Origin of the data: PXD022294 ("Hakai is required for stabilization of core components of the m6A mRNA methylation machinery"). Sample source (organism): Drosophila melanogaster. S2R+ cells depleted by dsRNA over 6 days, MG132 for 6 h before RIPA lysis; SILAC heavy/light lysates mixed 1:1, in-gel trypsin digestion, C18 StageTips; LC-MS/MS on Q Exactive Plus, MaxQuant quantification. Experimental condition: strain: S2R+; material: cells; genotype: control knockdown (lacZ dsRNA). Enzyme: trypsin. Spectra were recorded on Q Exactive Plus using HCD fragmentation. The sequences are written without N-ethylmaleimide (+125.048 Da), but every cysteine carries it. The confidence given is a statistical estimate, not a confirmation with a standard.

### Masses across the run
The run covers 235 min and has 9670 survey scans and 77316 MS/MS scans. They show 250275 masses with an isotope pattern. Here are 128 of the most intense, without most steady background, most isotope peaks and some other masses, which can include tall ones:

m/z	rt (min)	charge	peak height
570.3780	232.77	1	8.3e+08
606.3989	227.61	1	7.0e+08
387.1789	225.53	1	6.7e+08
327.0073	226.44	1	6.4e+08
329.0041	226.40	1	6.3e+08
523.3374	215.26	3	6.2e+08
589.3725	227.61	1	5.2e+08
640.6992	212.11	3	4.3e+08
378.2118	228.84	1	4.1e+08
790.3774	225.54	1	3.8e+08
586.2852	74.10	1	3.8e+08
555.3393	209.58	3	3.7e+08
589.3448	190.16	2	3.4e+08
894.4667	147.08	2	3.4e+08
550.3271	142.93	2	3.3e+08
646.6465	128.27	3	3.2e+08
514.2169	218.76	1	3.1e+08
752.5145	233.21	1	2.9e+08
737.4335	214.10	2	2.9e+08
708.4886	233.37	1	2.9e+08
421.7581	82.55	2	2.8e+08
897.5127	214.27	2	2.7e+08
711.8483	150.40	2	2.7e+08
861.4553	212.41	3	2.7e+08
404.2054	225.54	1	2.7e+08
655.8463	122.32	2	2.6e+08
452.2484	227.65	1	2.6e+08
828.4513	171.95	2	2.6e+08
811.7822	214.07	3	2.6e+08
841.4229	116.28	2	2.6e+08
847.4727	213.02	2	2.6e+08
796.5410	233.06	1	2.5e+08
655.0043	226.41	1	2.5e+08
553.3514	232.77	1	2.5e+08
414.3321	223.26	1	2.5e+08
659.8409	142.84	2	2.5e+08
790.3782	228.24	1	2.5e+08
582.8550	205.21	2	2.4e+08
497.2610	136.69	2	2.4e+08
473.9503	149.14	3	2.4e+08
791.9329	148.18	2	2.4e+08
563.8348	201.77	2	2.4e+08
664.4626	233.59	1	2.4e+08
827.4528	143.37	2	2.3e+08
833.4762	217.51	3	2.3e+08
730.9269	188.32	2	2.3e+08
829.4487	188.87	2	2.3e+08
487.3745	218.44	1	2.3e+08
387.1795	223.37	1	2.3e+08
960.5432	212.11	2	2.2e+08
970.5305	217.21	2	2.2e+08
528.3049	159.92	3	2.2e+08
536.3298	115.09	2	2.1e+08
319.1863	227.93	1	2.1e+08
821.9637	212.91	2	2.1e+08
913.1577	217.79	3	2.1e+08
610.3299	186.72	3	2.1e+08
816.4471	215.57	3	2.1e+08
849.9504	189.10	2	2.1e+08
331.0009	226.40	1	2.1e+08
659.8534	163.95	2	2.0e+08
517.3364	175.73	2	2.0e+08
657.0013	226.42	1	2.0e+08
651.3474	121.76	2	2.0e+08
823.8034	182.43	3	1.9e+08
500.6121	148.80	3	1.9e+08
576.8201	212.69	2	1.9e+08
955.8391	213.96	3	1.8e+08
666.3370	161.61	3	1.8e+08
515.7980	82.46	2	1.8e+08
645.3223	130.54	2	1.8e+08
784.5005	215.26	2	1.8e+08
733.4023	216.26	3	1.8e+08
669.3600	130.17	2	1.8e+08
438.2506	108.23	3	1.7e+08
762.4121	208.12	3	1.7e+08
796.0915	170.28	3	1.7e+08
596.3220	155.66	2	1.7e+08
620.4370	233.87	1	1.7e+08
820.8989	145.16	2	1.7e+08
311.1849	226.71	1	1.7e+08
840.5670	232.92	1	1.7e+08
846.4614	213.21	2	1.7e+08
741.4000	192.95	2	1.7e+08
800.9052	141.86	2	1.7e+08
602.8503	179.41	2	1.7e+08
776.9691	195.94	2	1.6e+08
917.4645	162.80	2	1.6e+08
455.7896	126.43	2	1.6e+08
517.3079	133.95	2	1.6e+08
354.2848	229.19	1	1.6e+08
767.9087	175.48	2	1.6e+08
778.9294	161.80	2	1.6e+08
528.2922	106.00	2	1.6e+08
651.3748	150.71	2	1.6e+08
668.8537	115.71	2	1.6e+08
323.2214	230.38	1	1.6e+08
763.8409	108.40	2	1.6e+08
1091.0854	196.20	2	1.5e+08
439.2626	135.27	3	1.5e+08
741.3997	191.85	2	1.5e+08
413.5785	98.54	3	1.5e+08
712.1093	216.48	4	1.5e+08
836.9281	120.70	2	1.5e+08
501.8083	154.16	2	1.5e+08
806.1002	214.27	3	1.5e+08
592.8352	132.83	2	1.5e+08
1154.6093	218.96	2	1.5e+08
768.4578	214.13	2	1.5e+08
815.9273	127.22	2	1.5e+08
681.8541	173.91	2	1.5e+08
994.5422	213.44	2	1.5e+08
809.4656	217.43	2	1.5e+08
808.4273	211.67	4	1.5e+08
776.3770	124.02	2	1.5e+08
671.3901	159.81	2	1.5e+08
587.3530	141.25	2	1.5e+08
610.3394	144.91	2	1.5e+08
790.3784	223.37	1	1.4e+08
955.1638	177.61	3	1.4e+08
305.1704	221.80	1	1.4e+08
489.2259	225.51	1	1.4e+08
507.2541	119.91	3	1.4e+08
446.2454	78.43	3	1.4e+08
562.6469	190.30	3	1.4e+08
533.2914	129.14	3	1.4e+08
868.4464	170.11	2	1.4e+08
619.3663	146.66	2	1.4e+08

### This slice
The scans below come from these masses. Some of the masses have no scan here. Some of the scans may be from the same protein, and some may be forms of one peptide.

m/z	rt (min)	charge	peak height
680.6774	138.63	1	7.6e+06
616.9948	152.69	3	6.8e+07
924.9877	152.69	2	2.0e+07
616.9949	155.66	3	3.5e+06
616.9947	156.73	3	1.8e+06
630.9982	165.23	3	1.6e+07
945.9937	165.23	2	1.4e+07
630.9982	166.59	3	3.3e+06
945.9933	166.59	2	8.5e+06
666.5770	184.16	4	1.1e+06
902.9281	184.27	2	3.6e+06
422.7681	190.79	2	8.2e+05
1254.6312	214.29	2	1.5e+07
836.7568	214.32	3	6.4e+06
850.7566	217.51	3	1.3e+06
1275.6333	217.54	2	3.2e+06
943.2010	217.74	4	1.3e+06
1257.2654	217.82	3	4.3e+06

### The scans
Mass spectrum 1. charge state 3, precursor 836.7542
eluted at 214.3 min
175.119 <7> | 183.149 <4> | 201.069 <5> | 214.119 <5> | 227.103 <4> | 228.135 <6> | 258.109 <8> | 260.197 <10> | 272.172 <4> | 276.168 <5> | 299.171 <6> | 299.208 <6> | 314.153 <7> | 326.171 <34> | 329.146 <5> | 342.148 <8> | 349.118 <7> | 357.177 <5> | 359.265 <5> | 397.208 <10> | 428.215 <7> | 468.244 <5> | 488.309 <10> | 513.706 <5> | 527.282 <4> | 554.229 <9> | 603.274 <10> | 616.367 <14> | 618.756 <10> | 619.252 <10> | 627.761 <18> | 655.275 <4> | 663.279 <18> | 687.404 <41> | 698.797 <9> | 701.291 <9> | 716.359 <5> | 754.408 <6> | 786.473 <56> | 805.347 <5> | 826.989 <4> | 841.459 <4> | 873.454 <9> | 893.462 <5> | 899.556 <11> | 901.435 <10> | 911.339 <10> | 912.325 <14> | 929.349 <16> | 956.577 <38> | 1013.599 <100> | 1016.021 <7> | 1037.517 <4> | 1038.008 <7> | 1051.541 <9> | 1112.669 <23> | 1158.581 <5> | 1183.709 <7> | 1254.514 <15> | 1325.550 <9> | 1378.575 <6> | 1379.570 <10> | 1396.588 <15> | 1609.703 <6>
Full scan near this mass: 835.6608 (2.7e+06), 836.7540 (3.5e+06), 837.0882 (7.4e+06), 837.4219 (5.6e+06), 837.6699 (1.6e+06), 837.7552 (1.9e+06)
Fragment ions: int(VGG) at 214.119, int(AVG) at 228.135, int(QE) at 258.109, y2 at 260.197, int(VAQ) at 299.171, a2 at 314.153, int(PLD) at 326.171, int(AQE) at 329.146, b2 at 342.148, int(QEV) at 357.177, y3 at 359.265, int(PLDA) at 397.208, int(VAQE) at 428.215, int(PLDAA) at 468.244, y4 at 488.309, int(CPLD) at 554.229, y5 at 616.367, y6 at 687.404, b6 at 701.291, y7 at 786.473, y8 at 899.556, b7-H2O at 911.339, b7-NH3 at 912.325, b7 at 929.349, y9 at 956.577, y10 at 1013.599, y11 at 1112.669, y12 at 1183.709, b10 at 1254.514, b11 at 1325.550, b12-H2O at 1378.575, b12-NH3 at 1379.570, b12 at 1396.588, b15 at 1609.703
Sequence: ICSGNTCPLDAAVGGIVAQEVLK (99%)

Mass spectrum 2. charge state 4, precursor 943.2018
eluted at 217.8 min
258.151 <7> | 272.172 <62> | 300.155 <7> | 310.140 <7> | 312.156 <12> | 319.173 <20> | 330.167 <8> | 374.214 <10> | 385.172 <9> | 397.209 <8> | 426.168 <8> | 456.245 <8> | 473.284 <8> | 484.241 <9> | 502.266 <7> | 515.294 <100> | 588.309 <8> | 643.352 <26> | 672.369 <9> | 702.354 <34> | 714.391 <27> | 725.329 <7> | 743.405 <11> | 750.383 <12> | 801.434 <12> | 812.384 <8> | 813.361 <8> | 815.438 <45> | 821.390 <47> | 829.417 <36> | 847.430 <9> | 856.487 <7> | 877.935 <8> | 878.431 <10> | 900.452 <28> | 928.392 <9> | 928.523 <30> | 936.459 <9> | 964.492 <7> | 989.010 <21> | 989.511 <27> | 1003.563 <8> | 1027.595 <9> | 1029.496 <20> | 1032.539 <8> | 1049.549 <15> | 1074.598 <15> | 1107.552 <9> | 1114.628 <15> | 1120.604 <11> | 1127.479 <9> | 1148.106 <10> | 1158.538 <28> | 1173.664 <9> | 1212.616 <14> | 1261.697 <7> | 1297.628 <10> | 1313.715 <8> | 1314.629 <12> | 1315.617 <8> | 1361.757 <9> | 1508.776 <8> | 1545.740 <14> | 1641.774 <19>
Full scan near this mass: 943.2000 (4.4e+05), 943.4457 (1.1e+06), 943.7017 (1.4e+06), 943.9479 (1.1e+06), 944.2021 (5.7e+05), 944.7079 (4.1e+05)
Fragment ions: y5²⁺ at 258.151, int(DAL) at 300.155, y3 at 319.173, int(PTEG) at 385.172, int(YFD) at 426.168, int(PTEGV) at 484.241, int(PIYQ) at 502.266, y5 at 515.294, y6 at 643.352, y7 at 714.391, b6 at 750.383, int(PIYQWL) at 801.434, y8-NH3 at 812.384, y16²⁺ at 821.390, y8 at 829.417, y17²⁺ at 877.935, y17²⁺+i at 878.431, y9 at 900.452, b7 at 936.459, y10 at 1029.496, b8 at 1049.549, y11 at 1158.538, b9 at 1212.616, y13 at 1314.629, b12 at 1545.740, y16 at 1641.774
Sequence: FTPIYQWLYFDALECLPTEGVEEADAQPVGSR (99%)

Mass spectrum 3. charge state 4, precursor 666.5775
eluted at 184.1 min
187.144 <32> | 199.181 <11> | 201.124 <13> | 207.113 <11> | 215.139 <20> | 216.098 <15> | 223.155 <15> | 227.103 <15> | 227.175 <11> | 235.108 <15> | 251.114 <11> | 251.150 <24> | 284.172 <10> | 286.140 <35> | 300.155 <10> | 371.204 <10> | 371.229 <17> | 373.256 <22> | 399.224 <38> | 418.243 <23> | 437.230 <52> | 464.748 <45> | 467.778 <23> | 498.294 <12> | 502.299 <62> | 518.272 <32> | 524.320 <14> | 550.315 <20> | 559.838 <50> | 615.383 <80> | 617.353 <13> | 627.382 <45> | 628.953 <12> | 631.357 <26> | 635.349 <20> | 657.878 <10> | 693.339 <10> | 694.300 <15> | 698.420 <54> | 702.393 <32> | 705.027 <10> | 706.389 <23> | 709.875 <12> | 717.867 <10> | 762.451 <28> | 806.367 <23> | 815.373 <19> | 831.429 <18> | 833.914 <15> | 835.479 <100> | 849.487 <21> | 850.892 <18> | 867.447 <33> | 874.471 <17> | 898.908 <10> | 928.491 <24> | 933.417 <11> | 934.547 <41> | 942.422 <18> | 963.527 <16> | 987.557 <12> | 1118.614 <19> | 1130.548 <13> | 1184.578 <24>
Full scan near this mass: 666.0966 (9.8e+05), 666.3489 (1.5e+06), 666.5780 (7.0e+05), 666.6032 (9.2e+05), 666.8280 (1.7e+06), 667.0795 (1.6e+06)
Fragment ions: -
Sequence: no confident match

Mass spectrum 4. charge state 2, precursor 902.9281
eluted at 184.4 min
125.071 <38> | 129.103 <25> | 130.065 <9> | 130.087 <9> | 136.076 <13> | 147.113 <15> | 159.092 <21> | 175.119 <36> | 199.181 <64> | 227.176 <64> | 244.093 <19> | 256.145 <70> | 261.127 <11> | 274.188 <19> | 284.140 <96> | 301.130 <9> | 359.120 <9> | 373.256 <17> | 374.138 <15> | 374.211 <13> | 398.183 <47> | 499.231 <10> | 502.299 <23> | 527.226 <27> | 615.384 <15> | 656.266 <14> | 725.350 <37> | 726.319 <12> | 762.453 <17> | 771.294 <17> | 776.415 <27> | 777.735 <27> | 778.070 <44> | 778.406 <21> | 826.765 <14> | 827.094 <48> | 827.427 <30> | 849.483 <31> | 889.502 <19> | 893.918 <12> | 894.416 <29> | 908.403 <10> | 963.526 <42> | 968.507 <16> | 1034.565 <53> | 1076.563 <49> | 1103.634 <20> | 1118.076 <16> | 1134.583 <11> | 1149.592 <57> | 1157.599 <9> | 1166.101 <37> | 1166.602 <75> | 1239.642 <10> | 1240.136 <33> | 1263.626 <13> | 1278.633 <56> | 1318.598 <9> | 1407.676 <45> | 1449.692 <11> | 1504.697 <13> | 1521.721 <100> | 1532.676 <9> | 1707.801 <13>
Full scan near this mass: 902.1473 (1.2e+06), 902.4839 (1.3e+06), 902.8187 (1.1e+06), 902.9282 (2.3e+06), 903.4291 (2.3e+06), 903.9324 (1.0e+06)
Fragment ions: immonium W at 159.092, y1 at 175.119, int(NE) at 244.093, a2 at 256.145, y2 at 274.188, b2 at 284.140, int(WN) at 301.130, y3 at 373.256, b3 at 398.183, a4 at 499.231, y4 at 502.299, b4 at 527.226, y5 at 615.384, b5 at 656.266, y6 at 762.453, b6 at 771.294, y7 at 849.483, p-H2O²⁺ at 893.918, p-NH3²⁺ at 894.416, y8 at 963.526, y9 at 1034.565, y10 at 1149.592, y11 at 1278.633, y12 at 1407.676, y13-NH3 at 1504.697, y13 at 1521.721, y14 at 1707.801
Sequence: PWNEEDANSFLEVVR (99%)

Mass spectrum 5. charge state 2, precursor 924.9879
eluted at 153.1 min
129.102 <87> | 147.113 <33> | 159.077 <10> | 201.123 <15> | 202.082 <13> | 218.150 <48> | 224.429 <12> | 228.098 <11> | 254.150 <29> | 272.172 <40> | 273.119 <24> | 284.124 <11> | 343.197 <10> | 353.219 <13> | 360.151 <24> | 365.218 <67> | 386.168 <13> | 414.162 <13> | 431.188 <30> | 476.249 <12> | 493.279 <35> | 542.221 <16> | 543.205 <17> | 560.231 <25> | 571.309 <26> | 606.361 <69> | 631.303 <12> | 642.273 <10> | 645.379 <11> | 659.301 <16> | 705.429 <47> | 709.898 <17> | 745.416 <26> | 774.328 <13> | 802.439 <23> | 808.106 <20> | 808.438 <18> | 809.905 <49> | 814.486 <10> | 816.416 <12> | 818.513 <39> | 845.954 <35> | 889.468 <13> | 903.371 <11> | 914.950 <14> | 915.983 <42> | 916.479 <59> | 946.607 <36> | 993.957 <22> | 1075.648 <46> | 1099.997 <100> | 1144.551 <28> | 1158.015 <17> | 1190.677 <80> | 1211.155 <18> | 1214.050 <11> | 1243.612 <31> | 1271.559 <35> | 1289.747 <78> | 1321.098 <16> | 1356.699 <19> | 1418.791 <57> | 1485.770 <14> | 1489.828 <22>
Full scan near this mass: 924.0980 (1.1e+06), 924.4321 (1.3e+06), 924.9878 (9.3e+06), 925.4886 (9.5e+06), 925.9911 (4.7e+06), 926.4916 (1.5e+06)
Fragment ions: y1-H2O at 129.102, y1 at 147.113, b2 at 159.077, y2-NH3 at 201.123, int(SN) at 202.082, y2 at 218.150, b3-H2O at 228.098, int(SNA) at 273.119, b4 at 360.151, y3 at 365.218, b5-NH3 at 414.162, b5 at 431.188, y4-NH3 at 476.249, y4 at 493.279, b6-H2O at 542.221, b6-NH3 at 543.205, b6 at 560.231, y5 at 606.361, a7 at 631.303, b7-NH3 at 642.273, y11²⁺ at 645.379, b7 at 659.301, y6 at 705.429, y12²⁺ at 709.898, y13²⁺ at 745.416, b8 at 774.328, y14²⁺ at 802.439, b15²⁺ at 816.416, y7 at 818.513, y15²⁺ at 845.954, y16²⁺ at 889.468, b9 at 903.371, p-H2O²⁺ at 915.983, p-NH3²⁺ at 916.479, y8 at 946.607, y9 at 1075.648, b11 at 1144.551, y10 at 1190.677, b12 at 1243.612, y11 at 1289.747, b13 at 1356.699, y12 at 1418.791, y13 at 1489.828
Sequence: ASSNAEVDEKLVLQFAK (99%)

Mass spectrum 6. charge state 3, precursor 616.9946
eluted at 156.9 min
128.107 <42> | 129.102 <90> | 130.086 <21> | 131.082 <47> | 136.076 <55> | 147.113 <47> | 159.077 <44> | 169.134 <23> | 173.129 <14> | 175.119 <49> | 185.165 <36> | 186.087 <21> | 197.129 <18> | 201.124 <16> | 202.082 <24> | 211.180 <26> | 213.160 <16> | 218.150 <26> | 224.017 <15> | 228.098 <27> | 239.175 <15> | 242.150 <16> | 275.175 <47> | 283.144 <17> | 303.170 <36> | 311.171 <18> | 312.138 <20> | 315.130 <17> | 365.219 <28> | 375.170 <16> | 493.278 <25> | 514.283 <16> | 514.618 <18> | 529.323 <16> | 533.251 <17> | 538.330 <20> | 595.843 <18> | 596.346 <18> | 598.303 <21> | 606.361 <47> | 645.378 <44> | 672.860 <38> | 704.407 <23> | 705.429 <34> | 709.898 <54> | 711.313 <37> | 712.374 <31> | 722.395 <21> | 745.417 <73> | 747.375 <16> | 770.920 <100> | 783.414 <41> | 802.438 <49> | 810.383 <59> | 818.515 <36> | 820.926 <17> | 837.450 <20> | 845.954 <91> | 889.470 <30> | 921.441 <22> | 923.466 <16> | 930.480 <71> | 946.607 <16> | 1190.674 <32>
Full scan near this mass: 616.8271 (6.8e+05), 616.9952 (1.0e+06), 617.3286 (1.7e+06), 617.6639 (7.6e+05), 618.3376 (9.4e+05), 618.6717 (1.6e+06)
Same neutral mass as scan 5, in a different charge state, but 4 min later. Recurring here: scan 5's y8, y10, y11²⁺, y12²⁺, y13²⁺, y14²⁺, y15²⁺ and y16²⁺.
Fragment ions: y1-H2O at 129.102, y1-NH3 at 130.086, a2 at 131.082, y1 at 147.113, b2 at 159.077, int(LV-CO) at 185.165, int(NA) at 186.087, y2-NH3 at 201.124, int(SN) at 202.082, int(LV) at 213.160, y2 at 218.150, b3-H2O at 228.098, int(LQ) at 242.150, int(NAE) at 315.130, y3 at 365.219, y4 at 493.278, y9-H2O²⁺ at 529.323, y9²⁺ at 538.330, y10²⁺ at 595.843, y10²⁺+i at 596.346, y5 at 606.361, y11²⁺ at 645.378, y6 at 705.429, y12²⁺ at 709.898, y13²⁺ at 745.417, y14²⁺ at 802.438, y7 at 818.515, y15²⁺ at 845.954, y16²⁺ at 889.470, y8 at 946.607, y10 at 1190.674
Sequence: ASSNAEVDEKLVLQFAK (99%)

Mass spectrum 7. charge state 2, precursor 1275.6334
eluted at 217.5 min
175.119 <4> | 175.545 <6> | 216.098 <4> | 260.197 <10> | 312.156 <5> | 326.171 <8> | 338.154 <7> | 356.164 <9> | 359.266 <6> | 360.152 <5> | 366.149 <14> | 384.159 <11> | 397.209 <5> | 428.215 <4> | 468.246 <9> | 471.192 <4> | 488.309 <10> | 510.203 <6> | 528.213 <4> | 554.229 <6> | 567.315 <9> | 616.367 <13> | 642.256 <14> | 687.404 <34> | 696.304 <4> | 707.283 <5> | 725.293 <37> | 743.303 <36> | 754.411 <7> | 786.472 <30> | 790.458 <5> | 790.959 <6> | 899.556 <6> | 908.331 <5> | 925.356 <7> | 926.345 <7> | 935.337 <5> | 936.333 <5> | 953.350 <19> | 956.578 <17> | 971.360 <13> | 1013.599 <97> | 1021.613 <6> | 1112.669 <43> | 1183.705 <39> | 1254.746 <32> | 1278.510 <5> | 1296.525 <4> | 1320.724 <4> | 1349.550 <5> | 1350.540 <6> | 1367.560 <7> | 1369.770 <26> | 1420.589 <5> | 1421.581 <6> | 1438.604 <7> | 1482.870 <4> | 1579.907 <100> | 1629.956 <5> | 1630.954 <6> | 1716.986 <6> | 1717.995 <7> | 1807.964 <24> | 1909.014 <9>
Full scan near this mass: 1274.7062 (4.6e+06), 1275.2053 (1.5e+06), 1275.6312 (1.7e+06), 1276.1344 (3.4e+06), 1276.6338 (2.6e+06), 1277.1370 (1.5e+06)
Compared with scan 1, this peptide measures about 42.01 Da heavier. The peaks in common include scan 1's y5, y6, y7, y8, y9, y10, y11 and y12. Moved by the same mass: scan 1's b2 to 384.159, b6 to 743.303, b7 to 971.360, b10 to 1296.525, b11 to 1367.560.
Fragment ions: int(NT) at 216.098, y2 at 260.197, int(PLD) at 326.171, a2 at 356.164, y3 at 359.266, int(SGNT) at 360.152, b2-H2O at 366.149, b2 at 384.159, int(PLDA) at 397.209, int(VAQE) at 428.215, int(PLDAA) at 468.246, b3 at 471.192, y4 at 488.309, b4-H2O at 510.203, b4 at 528.213, int(CPLD) at 554.229, int(PLDAAV) at 567.315, y5 at 616.367, b5 at 642.256, y6 at 687.404, b6-H2O at 725.293, b6 at 743.303, y7 at 786.472, y16²⁺ at 790.458, y16²⁺+i at 790.959, y8 at 899.556, b7-H2O at 953.350, y9 at 956.578, b7 at 971.360, y10 at 1013.599, y11 at 1112.669, y12 at 1183.705, y13 at 1254.746, b10-H2O at 1278.510, b10 at 1296.525, b11-H2O at 1349.550, b11-NH3 at 1350.540, b11 at 1367.560, y14 at 1369.770, b12-H2O at 1420.589, b12-NH3 at 1421.581, b12 at 1438.604, y16 at 1579.907, y17 at 1807.964, y18 at 1909.014
Sequence: [Acetyl]-ICSGNTCPLDAAVGGIVAQEVLK (90%)

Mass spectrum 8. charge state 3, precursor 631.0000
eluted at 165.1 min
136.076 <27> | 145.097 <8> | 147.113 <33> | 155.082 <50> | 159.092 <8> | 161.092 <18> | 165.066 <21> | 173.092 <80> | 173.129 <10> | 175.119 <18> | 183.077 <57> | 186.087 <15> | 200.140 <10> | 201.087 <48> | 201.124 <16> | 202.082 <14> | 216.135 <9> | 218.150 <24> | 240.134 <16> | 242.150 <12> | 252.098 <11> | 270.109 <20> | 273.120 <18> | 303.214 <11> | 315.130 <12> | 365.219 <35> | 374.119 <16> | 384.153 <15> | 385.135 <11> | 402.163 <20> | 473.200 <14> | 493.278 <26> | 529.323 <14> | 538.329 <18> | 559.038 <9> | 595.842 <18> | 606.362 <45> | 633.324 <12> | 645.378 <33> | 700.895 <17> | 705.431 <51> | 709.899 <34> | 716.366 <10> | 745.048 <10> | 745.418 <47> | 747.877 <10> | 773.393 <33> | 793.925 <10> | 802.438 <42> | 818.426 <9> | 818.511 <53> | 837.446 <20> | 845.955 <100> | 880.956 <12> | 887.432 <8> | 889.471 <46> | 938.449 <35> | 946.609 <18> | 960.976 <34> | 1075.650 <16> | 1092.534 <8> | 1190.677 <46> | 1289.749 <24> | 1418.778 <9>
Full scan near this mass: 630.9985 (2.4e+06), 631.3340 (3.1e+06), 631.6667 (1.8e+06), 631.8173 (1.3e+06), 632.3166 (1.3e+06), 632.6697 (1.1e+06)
Compared with scan 6, the neutral mass is about 42.02 Da heavier. Recurring here: that scan's y10, y10²⁺, y11²⁺, y12²⁺, y13²⁺, y14²⁺, y15²⁺ and y16²⁺. Moved by the same mass: that scan's b2 to 201.087.
Fragment ions: y1 at 147.113, a2 at 173.092, b2-H2O at 183.077, int(NA) at 186.087, y2-H2O at 200.140, b2 at 201.087, y2-NH3 at 201.124, int(SN) at 202.082, y2 at 218.150, int(LQ) at 242.150, b3-H2O at 270.109, int(SNA) at 273.120, int(NAE) at 315.130, y3 at 365.219, b4-H2O at 384.153, b4-NH3 at 385.135, b4 at 402.163, b5 at 473.200, y4 at 493.278, y9-H2O²⁺ at 529.323, y9²⁺ at 538.329, y10²⁺ at 595.842, y5 at 606.362, y11²⁺ at 645.378, y12-H2O²⁺ at 700.895, y6 at 705.431, y12²⁺ at 709.899, y13²⁺ at 745.418, y14-NH3²⁺ at 793.925, y14²⁺ at 802.438, y7 at 818.511, y15-NH3²⁺ at 837.446, y15²⁺ at 845.955, y16-NH3²⁺ at 880.956, y16²⁺ at 889.471, y8 at 946.609, y9 at 1075.650, y10 at 1190.677, y11 at 1289.749, y12 at 1418.778
Sequence: [Acetyl]-ASSNAEVDEKLVLQFAK (90%)

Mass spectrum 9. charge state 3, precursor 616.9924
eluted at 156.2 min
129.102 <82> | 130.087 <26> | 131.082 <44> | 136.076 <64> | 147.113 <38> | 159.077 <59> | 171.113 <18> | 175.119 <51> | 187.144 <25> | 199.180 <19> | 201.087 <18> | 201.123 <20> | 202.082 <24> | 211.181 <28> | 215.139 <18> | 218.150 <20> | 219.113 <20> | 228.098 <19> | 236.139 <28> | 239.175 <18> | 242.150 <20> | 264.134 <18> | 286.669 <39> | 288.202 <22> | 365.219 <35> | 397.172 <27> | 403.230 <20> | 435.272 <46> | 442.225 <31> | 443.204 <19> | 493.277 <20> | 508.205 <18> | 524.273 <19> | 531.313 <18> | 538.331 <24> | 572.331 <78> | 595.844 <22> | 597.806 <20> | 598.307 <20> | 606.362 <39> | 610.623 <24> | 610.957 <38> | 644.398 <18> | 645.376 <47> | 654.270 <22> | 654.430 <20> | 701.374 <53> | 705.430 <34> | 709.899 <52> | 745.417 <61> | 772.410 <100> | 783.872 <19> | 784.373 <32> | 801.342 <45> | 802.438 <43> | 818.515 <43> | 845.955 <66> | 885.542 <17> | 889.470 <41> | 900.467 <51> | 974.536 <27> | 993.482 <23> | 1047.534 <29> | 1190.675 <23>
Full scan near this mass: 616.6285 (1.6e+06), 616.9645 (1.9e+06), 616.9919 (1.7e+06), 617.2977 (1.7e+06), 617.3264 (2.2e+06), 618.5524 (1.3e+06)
Same neutral mass as scan 5, in a different charge state, but 3 min later. Shared peaks include that scan's y7, y10, y11²⁺, y12²⁺, y13²⁺, y14²⁺, y15²⁺ and y16²⁺.
Fragment ions: y1-H2O at 129.102, y1-NH3 at 130.087, a2 at 131.082, y1 at 147.113, b2 at 159.077, y2-NH3 at 201.123, y2 at 218.150, b3-H2O at 228.098, y3 at 365.219, y4 at 493.277, y9²⁺ at 538.331, y10²⁺ at 595.844, y5 at 606.362, y11²⁺ at 645.376, y6 at 705.430, y12²⁺ at 709.899, y13²⁺ at 745.417, y14²⁺ at 802.438, y7 at 818.515, y15²⁺ at 845.955, y16²⁺ at 889.470, y10 at 1190.675
Sequence: ASSNAEVDEKLVLQFAK (99%)

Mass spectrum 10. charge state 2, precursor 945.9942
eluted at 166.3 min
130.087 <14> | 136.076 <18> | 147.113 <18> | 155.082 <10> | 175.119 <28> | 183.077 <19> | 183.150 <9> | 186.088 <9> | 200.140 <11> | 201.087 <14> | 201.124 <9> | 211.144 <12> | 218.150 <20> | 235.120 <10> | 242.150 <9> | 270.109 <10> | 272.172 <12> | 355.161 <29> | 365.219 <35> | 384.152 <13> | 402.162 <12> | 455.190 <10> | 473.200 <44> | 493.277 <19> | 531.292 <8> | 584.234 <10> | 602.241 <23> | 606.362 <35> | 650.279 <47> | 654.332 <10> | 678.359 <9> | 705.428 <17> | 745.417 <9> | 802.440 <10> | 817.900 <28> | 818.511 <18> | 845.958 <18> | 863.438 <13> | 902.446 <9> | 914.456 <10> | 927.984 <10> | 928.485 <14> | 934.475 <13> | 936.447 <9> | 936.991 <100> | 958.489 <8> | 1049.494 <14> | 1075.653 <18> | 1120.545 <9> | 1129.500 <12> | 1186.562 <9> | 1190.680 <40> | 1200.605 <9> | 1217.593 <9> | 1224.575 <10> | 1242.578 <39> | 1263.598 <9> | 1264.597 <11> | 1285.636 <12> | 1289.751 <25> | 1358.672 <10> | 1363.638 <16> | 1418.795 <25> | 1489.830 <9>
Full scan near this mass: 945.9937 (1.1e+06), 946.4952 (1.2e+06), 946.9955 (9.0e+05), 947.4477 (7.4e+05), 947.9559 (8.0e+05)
Same neutral mass as scan 8, at another charge. Recurring here: scan 8's y7, y9, y10, y11, y12, y13²⁺, y14²⁺ and y15²⁺.
Fragment ions: y1-NH3 at 130.087, y1 at 147.113, b2-H2O at 183.077, int(NA) at 186.088, y2-H2O at 200.140, b2 at 201.087, y2-NH3 at 201.124, y2 at 218.150, int(LQ) at 242.150, b3-H2O at 270.109, y3 at 365.219, b4-H2O at 384.152, b4 at 402.162, b5-H2O at 455.190, b5 at 473.200, y4 at 493.277, b6-H2O at 584.234, b6 at 602.241, y5 at 606.362, y6 at 705.428, y13²⁺ at 745.417, y14²⁺ at 802.440, y7 at 818.511, y15²⁺ at 845.958, p-H2O²⁺ at 936.991, y9 at 1075.653, b11 at 1186.562, y10 at 1190.680, b12 at 1285.636, y11 at 1289.751, y12 at 1418.795, y13 at 1489.830
Sequence: [Acetyl]-ASSNAEVDEKLVLQFAK (85%) or none of these (15%)

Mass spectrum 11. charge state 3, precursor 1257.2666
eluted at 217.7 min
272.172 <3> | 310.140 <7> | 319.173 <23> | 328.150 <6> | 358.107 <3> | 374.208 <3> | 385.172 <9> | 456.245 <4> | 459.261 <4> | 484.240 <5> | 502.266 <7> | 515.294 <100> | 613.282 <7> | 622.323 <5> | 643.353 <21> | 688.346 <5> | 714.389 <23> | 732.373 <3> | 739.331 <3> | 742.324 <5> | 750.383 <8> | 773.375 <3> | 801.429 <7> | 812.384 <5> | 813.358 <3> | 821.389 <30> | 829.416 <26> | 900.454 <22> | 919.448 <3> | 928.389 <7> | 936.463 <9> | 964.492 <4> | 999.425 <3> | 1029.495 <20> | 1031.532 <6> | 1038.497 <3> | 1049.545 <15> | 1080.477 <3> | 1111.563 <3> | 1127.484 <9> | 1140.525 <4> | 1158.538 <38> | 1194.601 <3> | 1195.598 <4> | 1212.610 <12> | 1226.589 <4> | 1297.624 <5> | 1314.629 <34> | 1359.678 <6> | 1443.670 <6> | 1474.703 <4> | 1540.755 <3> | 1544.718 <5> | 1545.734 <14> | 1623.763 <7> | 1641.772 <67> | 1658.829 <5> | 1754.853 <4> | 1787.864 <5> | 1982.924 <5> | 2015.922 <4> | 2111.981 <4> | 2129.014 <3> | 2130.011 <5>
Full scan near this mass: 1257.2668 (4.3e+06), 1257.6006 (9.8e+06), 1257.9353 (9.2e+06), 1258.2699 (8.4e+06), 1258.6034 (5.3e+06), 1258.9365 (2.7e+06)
The same neutral mass as scan 2, at another charge and at about the same time. Shared peaks include scan 2's y7, y8, y9, y10, y11, y13, y16 and y16²⁺.
Fragment ions: int(PTE-H2O) at 310.140, y3 at 319.173, int(PTE) at 328.150, int(EC) at 358.107, int(PIY) at 374.208, int(PTEG) at 385.172, b4 at 459.261, int(PTEGV) at 484.240, int(PIYQ) at 502.266, y5 at 515.294, int(PTEGVE) at 613.282, b5 at 622.323, y6 at 643.353, int(PIYQW) at 688.346, y7 at 714.389, b6-H2O at 732.373, b6 at 750.383, int(PIYQWL) at 801.429, y8-NH3 at 812.384, y16²⁺ at 821.389, y8 at 829.416, y9 at 900.454, b7 at 936.463, y10 at 1029.495, b8-H2O at 1031.532, b8 at 1049.545, y11-H2O at 1140.525, y11 at 1158.538, b9-H2O at 1194.601, b9-H2O+i at 1195.598, b9 at 1212.610, y13 at 1314.629, b10 at 1359.678, y14 at 1443.670, b11 at 1474.703, y15 at 1544.718, b12 at 1545.734, y16-H2O at 1623.763, y16 at 1641.772, b13 at 1658.829, y17 at 1754.853, b14 at 1787.864, y18 at 1982.924, b15 at 2015.922, b16 at 2129.014, b16+i at 2130.011
Sequence: FTPIYQWLYFDALECLPTEGVEEADAQPVGSR (99%)

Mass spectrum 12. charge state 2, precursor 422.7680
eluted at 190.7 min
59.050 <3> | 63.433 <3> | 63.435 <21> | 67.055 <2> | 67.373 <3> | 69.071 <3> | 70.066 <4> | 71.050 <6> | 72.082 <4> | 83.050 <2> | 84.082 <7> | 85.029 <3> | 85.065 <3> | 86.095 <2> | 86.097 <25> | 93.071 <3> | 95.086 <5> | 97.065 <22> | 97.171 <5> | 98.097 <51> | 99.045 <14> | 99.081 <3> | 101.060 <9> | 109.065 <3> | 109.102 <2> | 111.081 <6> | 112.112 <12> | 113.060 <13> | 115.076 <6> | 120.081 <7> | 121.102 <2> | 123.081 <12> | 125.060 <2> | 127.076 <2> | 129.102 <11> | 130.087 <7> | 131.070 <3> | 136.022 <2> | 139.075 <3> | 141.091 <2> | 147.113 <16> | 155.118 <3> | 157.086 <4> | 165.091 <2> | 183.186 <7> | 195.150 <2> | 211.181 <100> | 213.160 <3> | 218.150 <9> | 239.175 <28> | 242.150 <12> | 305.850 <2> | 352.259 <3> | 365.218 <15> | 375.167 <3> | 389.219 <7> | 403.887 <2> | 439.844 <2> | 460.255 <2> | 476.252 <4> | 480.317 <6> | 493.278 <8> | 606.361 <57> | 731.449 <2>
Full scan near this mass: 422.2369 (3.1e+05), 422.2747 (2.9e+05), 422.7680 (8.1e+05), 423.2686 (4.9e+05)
Relative to scan 9, this peptide measures about 1004.43 Da lighter. Shared peaks include scan 9's y1, y2, y3, y4 and y5.
Fragment ions: immonium V at 72.082, immonium K-NH3 at 84.082, immonium L/I at 86.097, a1 at 112.112, immonium F at 120.081, y1-H2O at 129.102, y1-NH3 at 130.087, y1 at 147.113, a2 at 211.181, int(VL) at 213.160, y2 at 218.150, b2 at 239.175, int(LQ) at 242.150, b3 at 352.259, y3 at 365.218, int(LQF) at 389.219, int(LQFA) at 460.255, y4-NH3 at 476.252, b4 at 480.317, y4 at 493.278, y5 at 606.361
Sequence: [Delta:H(2)C(2)]-LVLQFAK (70%) or none of these (30%)

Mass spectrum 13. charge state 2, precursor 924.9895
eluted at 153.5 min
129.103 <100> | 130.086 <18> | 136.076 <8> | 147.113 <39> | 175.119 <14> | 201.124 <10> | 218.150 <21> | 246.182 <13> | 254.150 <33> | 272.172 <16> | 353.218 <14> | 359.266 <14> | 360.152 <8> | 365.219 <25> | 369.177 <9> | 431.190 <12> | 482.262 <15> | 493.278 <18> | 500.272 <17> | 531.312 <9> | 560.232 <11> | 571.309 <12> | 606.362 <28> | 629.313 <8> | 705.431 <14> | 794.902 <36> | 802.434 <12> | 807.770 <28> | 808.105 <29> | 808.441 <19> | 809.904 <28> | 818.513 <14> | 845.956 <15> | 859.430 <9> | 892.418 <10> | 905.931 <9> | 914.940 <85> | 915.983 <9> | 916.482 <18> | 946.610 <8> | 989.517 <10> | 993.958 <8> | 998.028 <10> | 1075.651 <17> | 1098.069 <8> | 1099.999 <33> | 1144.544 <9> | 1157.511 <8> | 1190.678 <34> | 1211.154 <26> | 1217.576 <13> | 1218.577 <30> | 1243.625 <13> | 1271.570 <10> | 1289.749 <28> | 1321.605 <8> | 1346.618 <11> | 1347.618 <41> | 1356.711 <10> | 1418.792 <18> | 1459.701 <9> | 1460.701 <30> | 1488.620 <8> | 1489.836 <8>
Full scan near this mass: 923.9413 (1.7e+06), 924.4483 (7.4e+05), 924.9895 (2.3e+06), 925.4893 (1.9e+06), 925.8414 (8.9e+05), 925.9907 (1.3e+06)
Same neutral mass as scan 6, at another charge, but 3 min earlier. Shared peaks include scan 6's y4, y5, y6, y7, y8, y10, y14²⁺ and y15²⁺.
Fragment ions: y1-H2O at 129.103, y1-NH3 at 130.086, y1 at 147.113, y2-NH3 at 201.124, y2 at 218.150, b4 at 360.152, y3 at 365.219, b5 at 431.190, y4 at 493.278, b6 at 560.232, y5 at 606.362, y6 at 705.431, y14²⁺ at 802.434, y7 at 818.513, y15²⁺ at 845.956, p-H2O²⁺ at 915.983, p-NH3²⁺ at 916.482, y8 at 946.610, y9 at 1075.651, b11 at 1144.544, y10 at 1190.678, b12 at 1243.625, y11 at 1289.749, b13 at 1356.711, y12 at 1418.792, y13 at 1489.836
Sequence: ASSNAEVDEKLVLQFAK (99%)

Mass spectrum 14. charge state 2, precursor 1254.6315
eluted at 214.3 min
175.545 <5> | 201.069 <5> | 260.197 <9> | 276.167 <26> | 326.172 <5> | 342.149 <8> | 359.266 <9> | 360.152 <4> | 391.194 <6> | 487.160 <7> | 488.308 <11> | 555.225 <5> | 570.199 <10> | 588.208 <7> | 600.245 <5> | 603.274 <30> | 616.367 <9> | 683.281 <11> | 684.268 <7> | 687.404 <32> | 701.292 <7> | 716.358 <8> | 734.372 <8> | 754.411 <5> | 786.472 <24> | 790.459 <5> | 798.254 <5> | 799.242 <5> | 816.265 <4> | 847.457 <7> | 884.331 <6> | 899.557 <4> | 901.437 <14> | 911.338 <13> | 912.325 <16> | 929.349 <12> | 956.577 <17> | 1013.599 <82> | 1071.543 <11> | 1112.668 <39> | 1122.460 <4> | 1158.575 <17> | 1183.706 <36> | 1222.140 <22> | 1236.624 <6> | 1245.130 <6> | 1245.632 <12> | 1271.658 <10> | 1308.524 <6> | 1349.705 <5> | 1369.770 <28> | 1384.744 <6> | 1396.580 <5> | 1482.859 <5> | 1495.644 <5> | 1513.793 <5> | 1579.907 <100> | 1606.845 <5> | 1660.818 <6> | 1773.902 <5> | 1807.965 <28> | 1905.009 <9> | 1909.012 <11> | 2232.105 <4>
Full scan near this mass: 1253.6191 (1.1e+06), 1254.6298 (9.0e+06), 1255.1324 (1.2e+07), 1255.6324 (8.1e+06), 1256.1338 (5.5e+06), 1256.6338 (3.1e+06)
The same neutral mass as scan 1, at another charge and at about the same time. Recurring here: that scan's y5, y6, y7, y8, y9, y10, y11 and y12.
Fragment ions: y2 at 260.197, int(PLD) at 326.172, b2 at 342.149, y3 at 359.266, int(SGNT) at 360.152, int(CSGN) at 487.160, y4 at 488.308, b5 at 600.245, y5 at 616.367, b6-H2O at 683.281, b6-NH3 at 684.268, y6 at 687.404, b6 at 701.292, y7 at 786.472, y16²⁺ at 790.459, y8 at 899.557, b7-H2O at 911.338, b7-NH3 at 912.325, b7 at 929.349, y9 at 956.577, y10 at 1013.599, y11 at 1112.668, b9-NH3 at 1122.460, y12 at 1183.706, p-H2O²⁺ at 1245.632, b11-NH3 at 1308.524, y14 at 1369.770, b12 at 1396.580, y15 at 1482.859, b13 at 1495.644, y16 at 1579.907, y17 at 1807.965, y18 at 1909.012
Sequence: ICSGNTCPLDAAVGGIVAQEVLK (99%)

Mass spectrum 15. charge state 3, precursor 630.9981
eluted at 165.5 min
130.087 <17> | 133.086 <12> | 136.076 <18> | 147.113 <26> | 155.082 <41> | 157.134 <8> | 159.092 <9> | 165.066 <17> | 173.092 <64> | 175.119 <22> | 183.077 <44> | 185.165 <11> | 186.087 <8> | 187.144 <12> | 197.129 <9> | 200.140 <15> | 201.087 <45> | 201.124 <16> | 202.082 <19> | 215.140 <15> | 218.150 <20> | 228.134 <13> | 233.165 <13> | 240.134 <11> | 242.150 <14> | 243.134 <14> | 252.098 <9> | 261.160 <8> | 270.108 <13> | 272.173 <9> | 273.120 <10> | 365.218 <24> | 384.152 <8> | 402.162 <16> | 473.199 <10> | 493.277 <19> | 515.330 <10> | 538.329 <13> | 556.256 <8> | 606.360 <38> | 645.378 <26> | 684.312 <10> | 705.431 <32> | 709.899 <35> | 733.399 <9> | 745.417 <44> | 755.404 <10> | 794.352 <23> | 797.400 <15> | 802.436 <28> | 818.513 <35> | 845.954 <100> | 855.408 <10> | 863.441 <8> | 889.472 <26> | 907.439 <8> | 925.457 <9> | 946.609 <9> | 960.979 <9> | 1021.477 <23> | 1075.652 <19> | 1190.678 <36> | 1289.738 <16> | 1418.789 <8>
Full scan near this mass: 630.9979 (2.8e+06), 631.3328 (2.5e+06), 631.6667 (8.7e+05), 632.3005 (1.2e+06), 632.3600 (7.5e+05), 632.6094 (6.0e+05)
The same neutral mass as scan 10, in a different charge state. Shared peaks include that scan's y7, y9, y10, y11, y12, y13²⁺, y14²⁺ and y15²⁺.
Fragment ions: y1-NH3 at 130.087, y1 at 147.113, a2 at 173.092, b2-H2O at 183.077, int(NA) at 186.087, y2-H2O at 200.140, b2 at 201.087, y2-NH3 at 201.124, int(SN) at 202.082, y2 at 218.150, int(LQ) at 242.150, b3-H2O at 270.108, int(SNA) at 273.120, y3 at 365.218, b4-H2O at 384.152, b4 at 402.162, b5 at 473.199, y4 at 493.277, y9²⁺ at 538.329, y5 at 606.360, y11²⁺ at 645.378, y6 at 705.431, y12²⁺ at 709.899, y13²⁺ at 745.417, y14²⁺ at 802.436, y7 at 818.513, y15²⁺ at 845.954, y16²⁺ at 889.472, y8 at 946.609, y9 at 1075.652, y10 at 1190.678, y11 at 1289.738, y12 at 1418.789
Sequence: [Acetyl]-ASSNAEVDEKLVLQFAK (85%) or none of these (15%)

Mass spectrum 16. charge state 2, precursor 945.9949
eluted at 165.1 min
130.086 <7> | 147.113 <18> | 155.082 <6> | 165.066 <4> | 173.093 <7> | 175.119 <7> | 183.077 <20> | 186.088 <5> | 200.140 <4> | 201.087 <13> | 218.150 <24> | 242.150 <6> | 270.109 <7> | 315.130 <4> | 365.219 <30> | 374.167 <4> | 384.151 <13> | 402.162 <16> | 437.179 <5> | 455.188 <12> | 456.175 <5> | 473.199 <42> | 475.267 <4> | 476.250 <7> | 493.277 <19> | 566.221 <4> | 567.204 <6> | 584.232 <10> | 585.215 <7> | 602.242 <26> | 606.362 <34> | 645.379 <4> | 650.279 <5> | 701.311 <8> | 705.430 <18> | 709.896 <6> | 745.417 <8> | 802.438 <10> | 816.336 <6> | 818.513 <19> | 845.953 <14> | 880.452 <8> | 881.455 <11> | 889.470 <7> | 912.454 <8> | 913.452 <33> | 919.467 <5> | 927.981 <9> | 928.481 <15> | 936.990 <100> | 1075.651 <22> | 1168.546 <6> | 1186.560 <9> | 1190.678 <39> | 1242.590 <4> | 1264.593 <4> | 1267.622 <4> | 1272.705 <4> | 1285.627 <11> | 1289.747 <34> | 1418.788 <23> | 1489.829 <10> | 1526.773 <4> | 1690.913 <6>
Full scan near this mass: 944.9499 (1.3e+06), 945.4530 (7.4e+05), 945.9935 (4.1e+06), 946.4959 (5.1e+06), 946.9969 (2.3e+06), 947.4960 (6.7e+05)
The same precursor as scan 10. Recurring here: that scan's y9, y10, y11, y12, y13, y13²⁺, y14²⁺ and y15²⁺.
Fragment ions: y1-NH3 at 130.086, y1 at 147.113, a2 at 173.093, b2-H2O at 183.077, int(NA) at 186.088, y2-H2O at 200.140, b2 at 201.087, y2 at 218.150, int(LQ) at 242.150, b3-H2O at 270.109, int(NAE) at 315.130, y3 at 365.219, a4 at 374.167, b4-H2O at 384.151, b4 at 402.162, b5-H2O at 455.188, b5-NH3 at 456.175, b5 at 473.199, y4-H2O at 475.267, y4-NH3 at 476.250, y4 at 493.277, b6-H2O at 584.232, b6-NH3 at 585.215, b6 at 602.242, y5 at 606.362, y11²⁺ at 645.379, b7 at 701.311, y6 at 705.430, y12²⁺ at 709.896, y13²⁺ at 745.417, y14²⁺ at 802.438, b8 at 816.336, y7 at 818.513, y15²⁺ at 845.953, y16²⁺ at 889.470, p-H2O²⁺ at 936.990, y9 at 1075.651, b11-H2O at 1168.546, b11 at 1186.560, y10 at 1190.678, b12-H2O at 1267.622, b12 at 1285.627, y11 at 1289.747, y12 at 1418.788, y13 at 1489.829, b14 at 1526.773, y15 at 1690.913
Sequence: [Acetyl]-ASSNAEVDEKLVLQFAK (80%) or none of these (20%)

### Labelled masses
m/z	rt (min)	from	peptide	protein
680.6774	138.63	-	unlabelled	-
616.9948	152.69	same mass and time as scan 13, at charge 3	ASSNAEVDEKLVLQFAK	Uba1
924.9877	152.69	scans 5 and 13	ASSNAEVDEKLVLQFAK	Uba1
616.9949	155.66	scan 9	ASSNAEVDEKLVLQFAK	Uba1
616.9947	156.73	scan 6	ASSNAEVDEKLVLQFAK	Uba1
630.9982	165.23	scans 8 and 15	[Acetyl]-ASSNAEVDEKLVLQFAK	Uba1
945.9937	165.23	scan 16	[Acetyl]-ASSNAEVDEKLVLQFAK (uncertain)	Uba1, if the peptide is right
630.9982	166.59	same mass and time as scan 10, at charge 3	[Acetyl]-ASSNAEVDEKLVLQFAK	Uba1
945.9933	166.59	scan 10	[Acetyl]-ASSNAEVDEKLVLQFAK	Uba1
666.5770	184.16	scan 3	unlabelled	-
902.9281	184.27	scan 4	PWNEEDANSFLEVVR	Uba1
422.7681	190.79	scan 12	[Delta:H(2)C(2)]-LVLQFAK (uncertain)	Uba1, if the peptide is right
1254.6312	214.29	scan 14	ICSGNTCPLDAAVGGIVAQEVLK	Uba1
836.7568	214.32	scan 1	ICSGNTCPLDAAVGGIVAQEVLK	Uba1
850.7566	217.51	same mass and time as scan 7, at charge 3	[Acetyl]-ICSGNTCPLDAAVGGIVAQEVLK	Uba1
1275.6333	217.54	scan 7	[Acetyl]-ICSGNTCPLDAAVGGIVAQEVLK	Uba1
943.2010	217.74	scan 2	FTPIYQWLYFDALECLPTEGVEEADAQPVGSR	Uba1
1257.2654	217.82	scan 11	FTPIYQWLYFDALECLPTEGVEEADAQPVGSR	Uba1

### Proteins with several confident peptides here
- Scans 1, 2, 4, 5, 6, 7, 8, 9, 10, 11, 13, 14 and 15: 4 peptides of E1 ubiquitin-activating enzyme (Uba1, Q8T0L3). These scans cover residues 495-549 and 555-586 of its 1191 residues. Scans 12 and 16 may belong here too.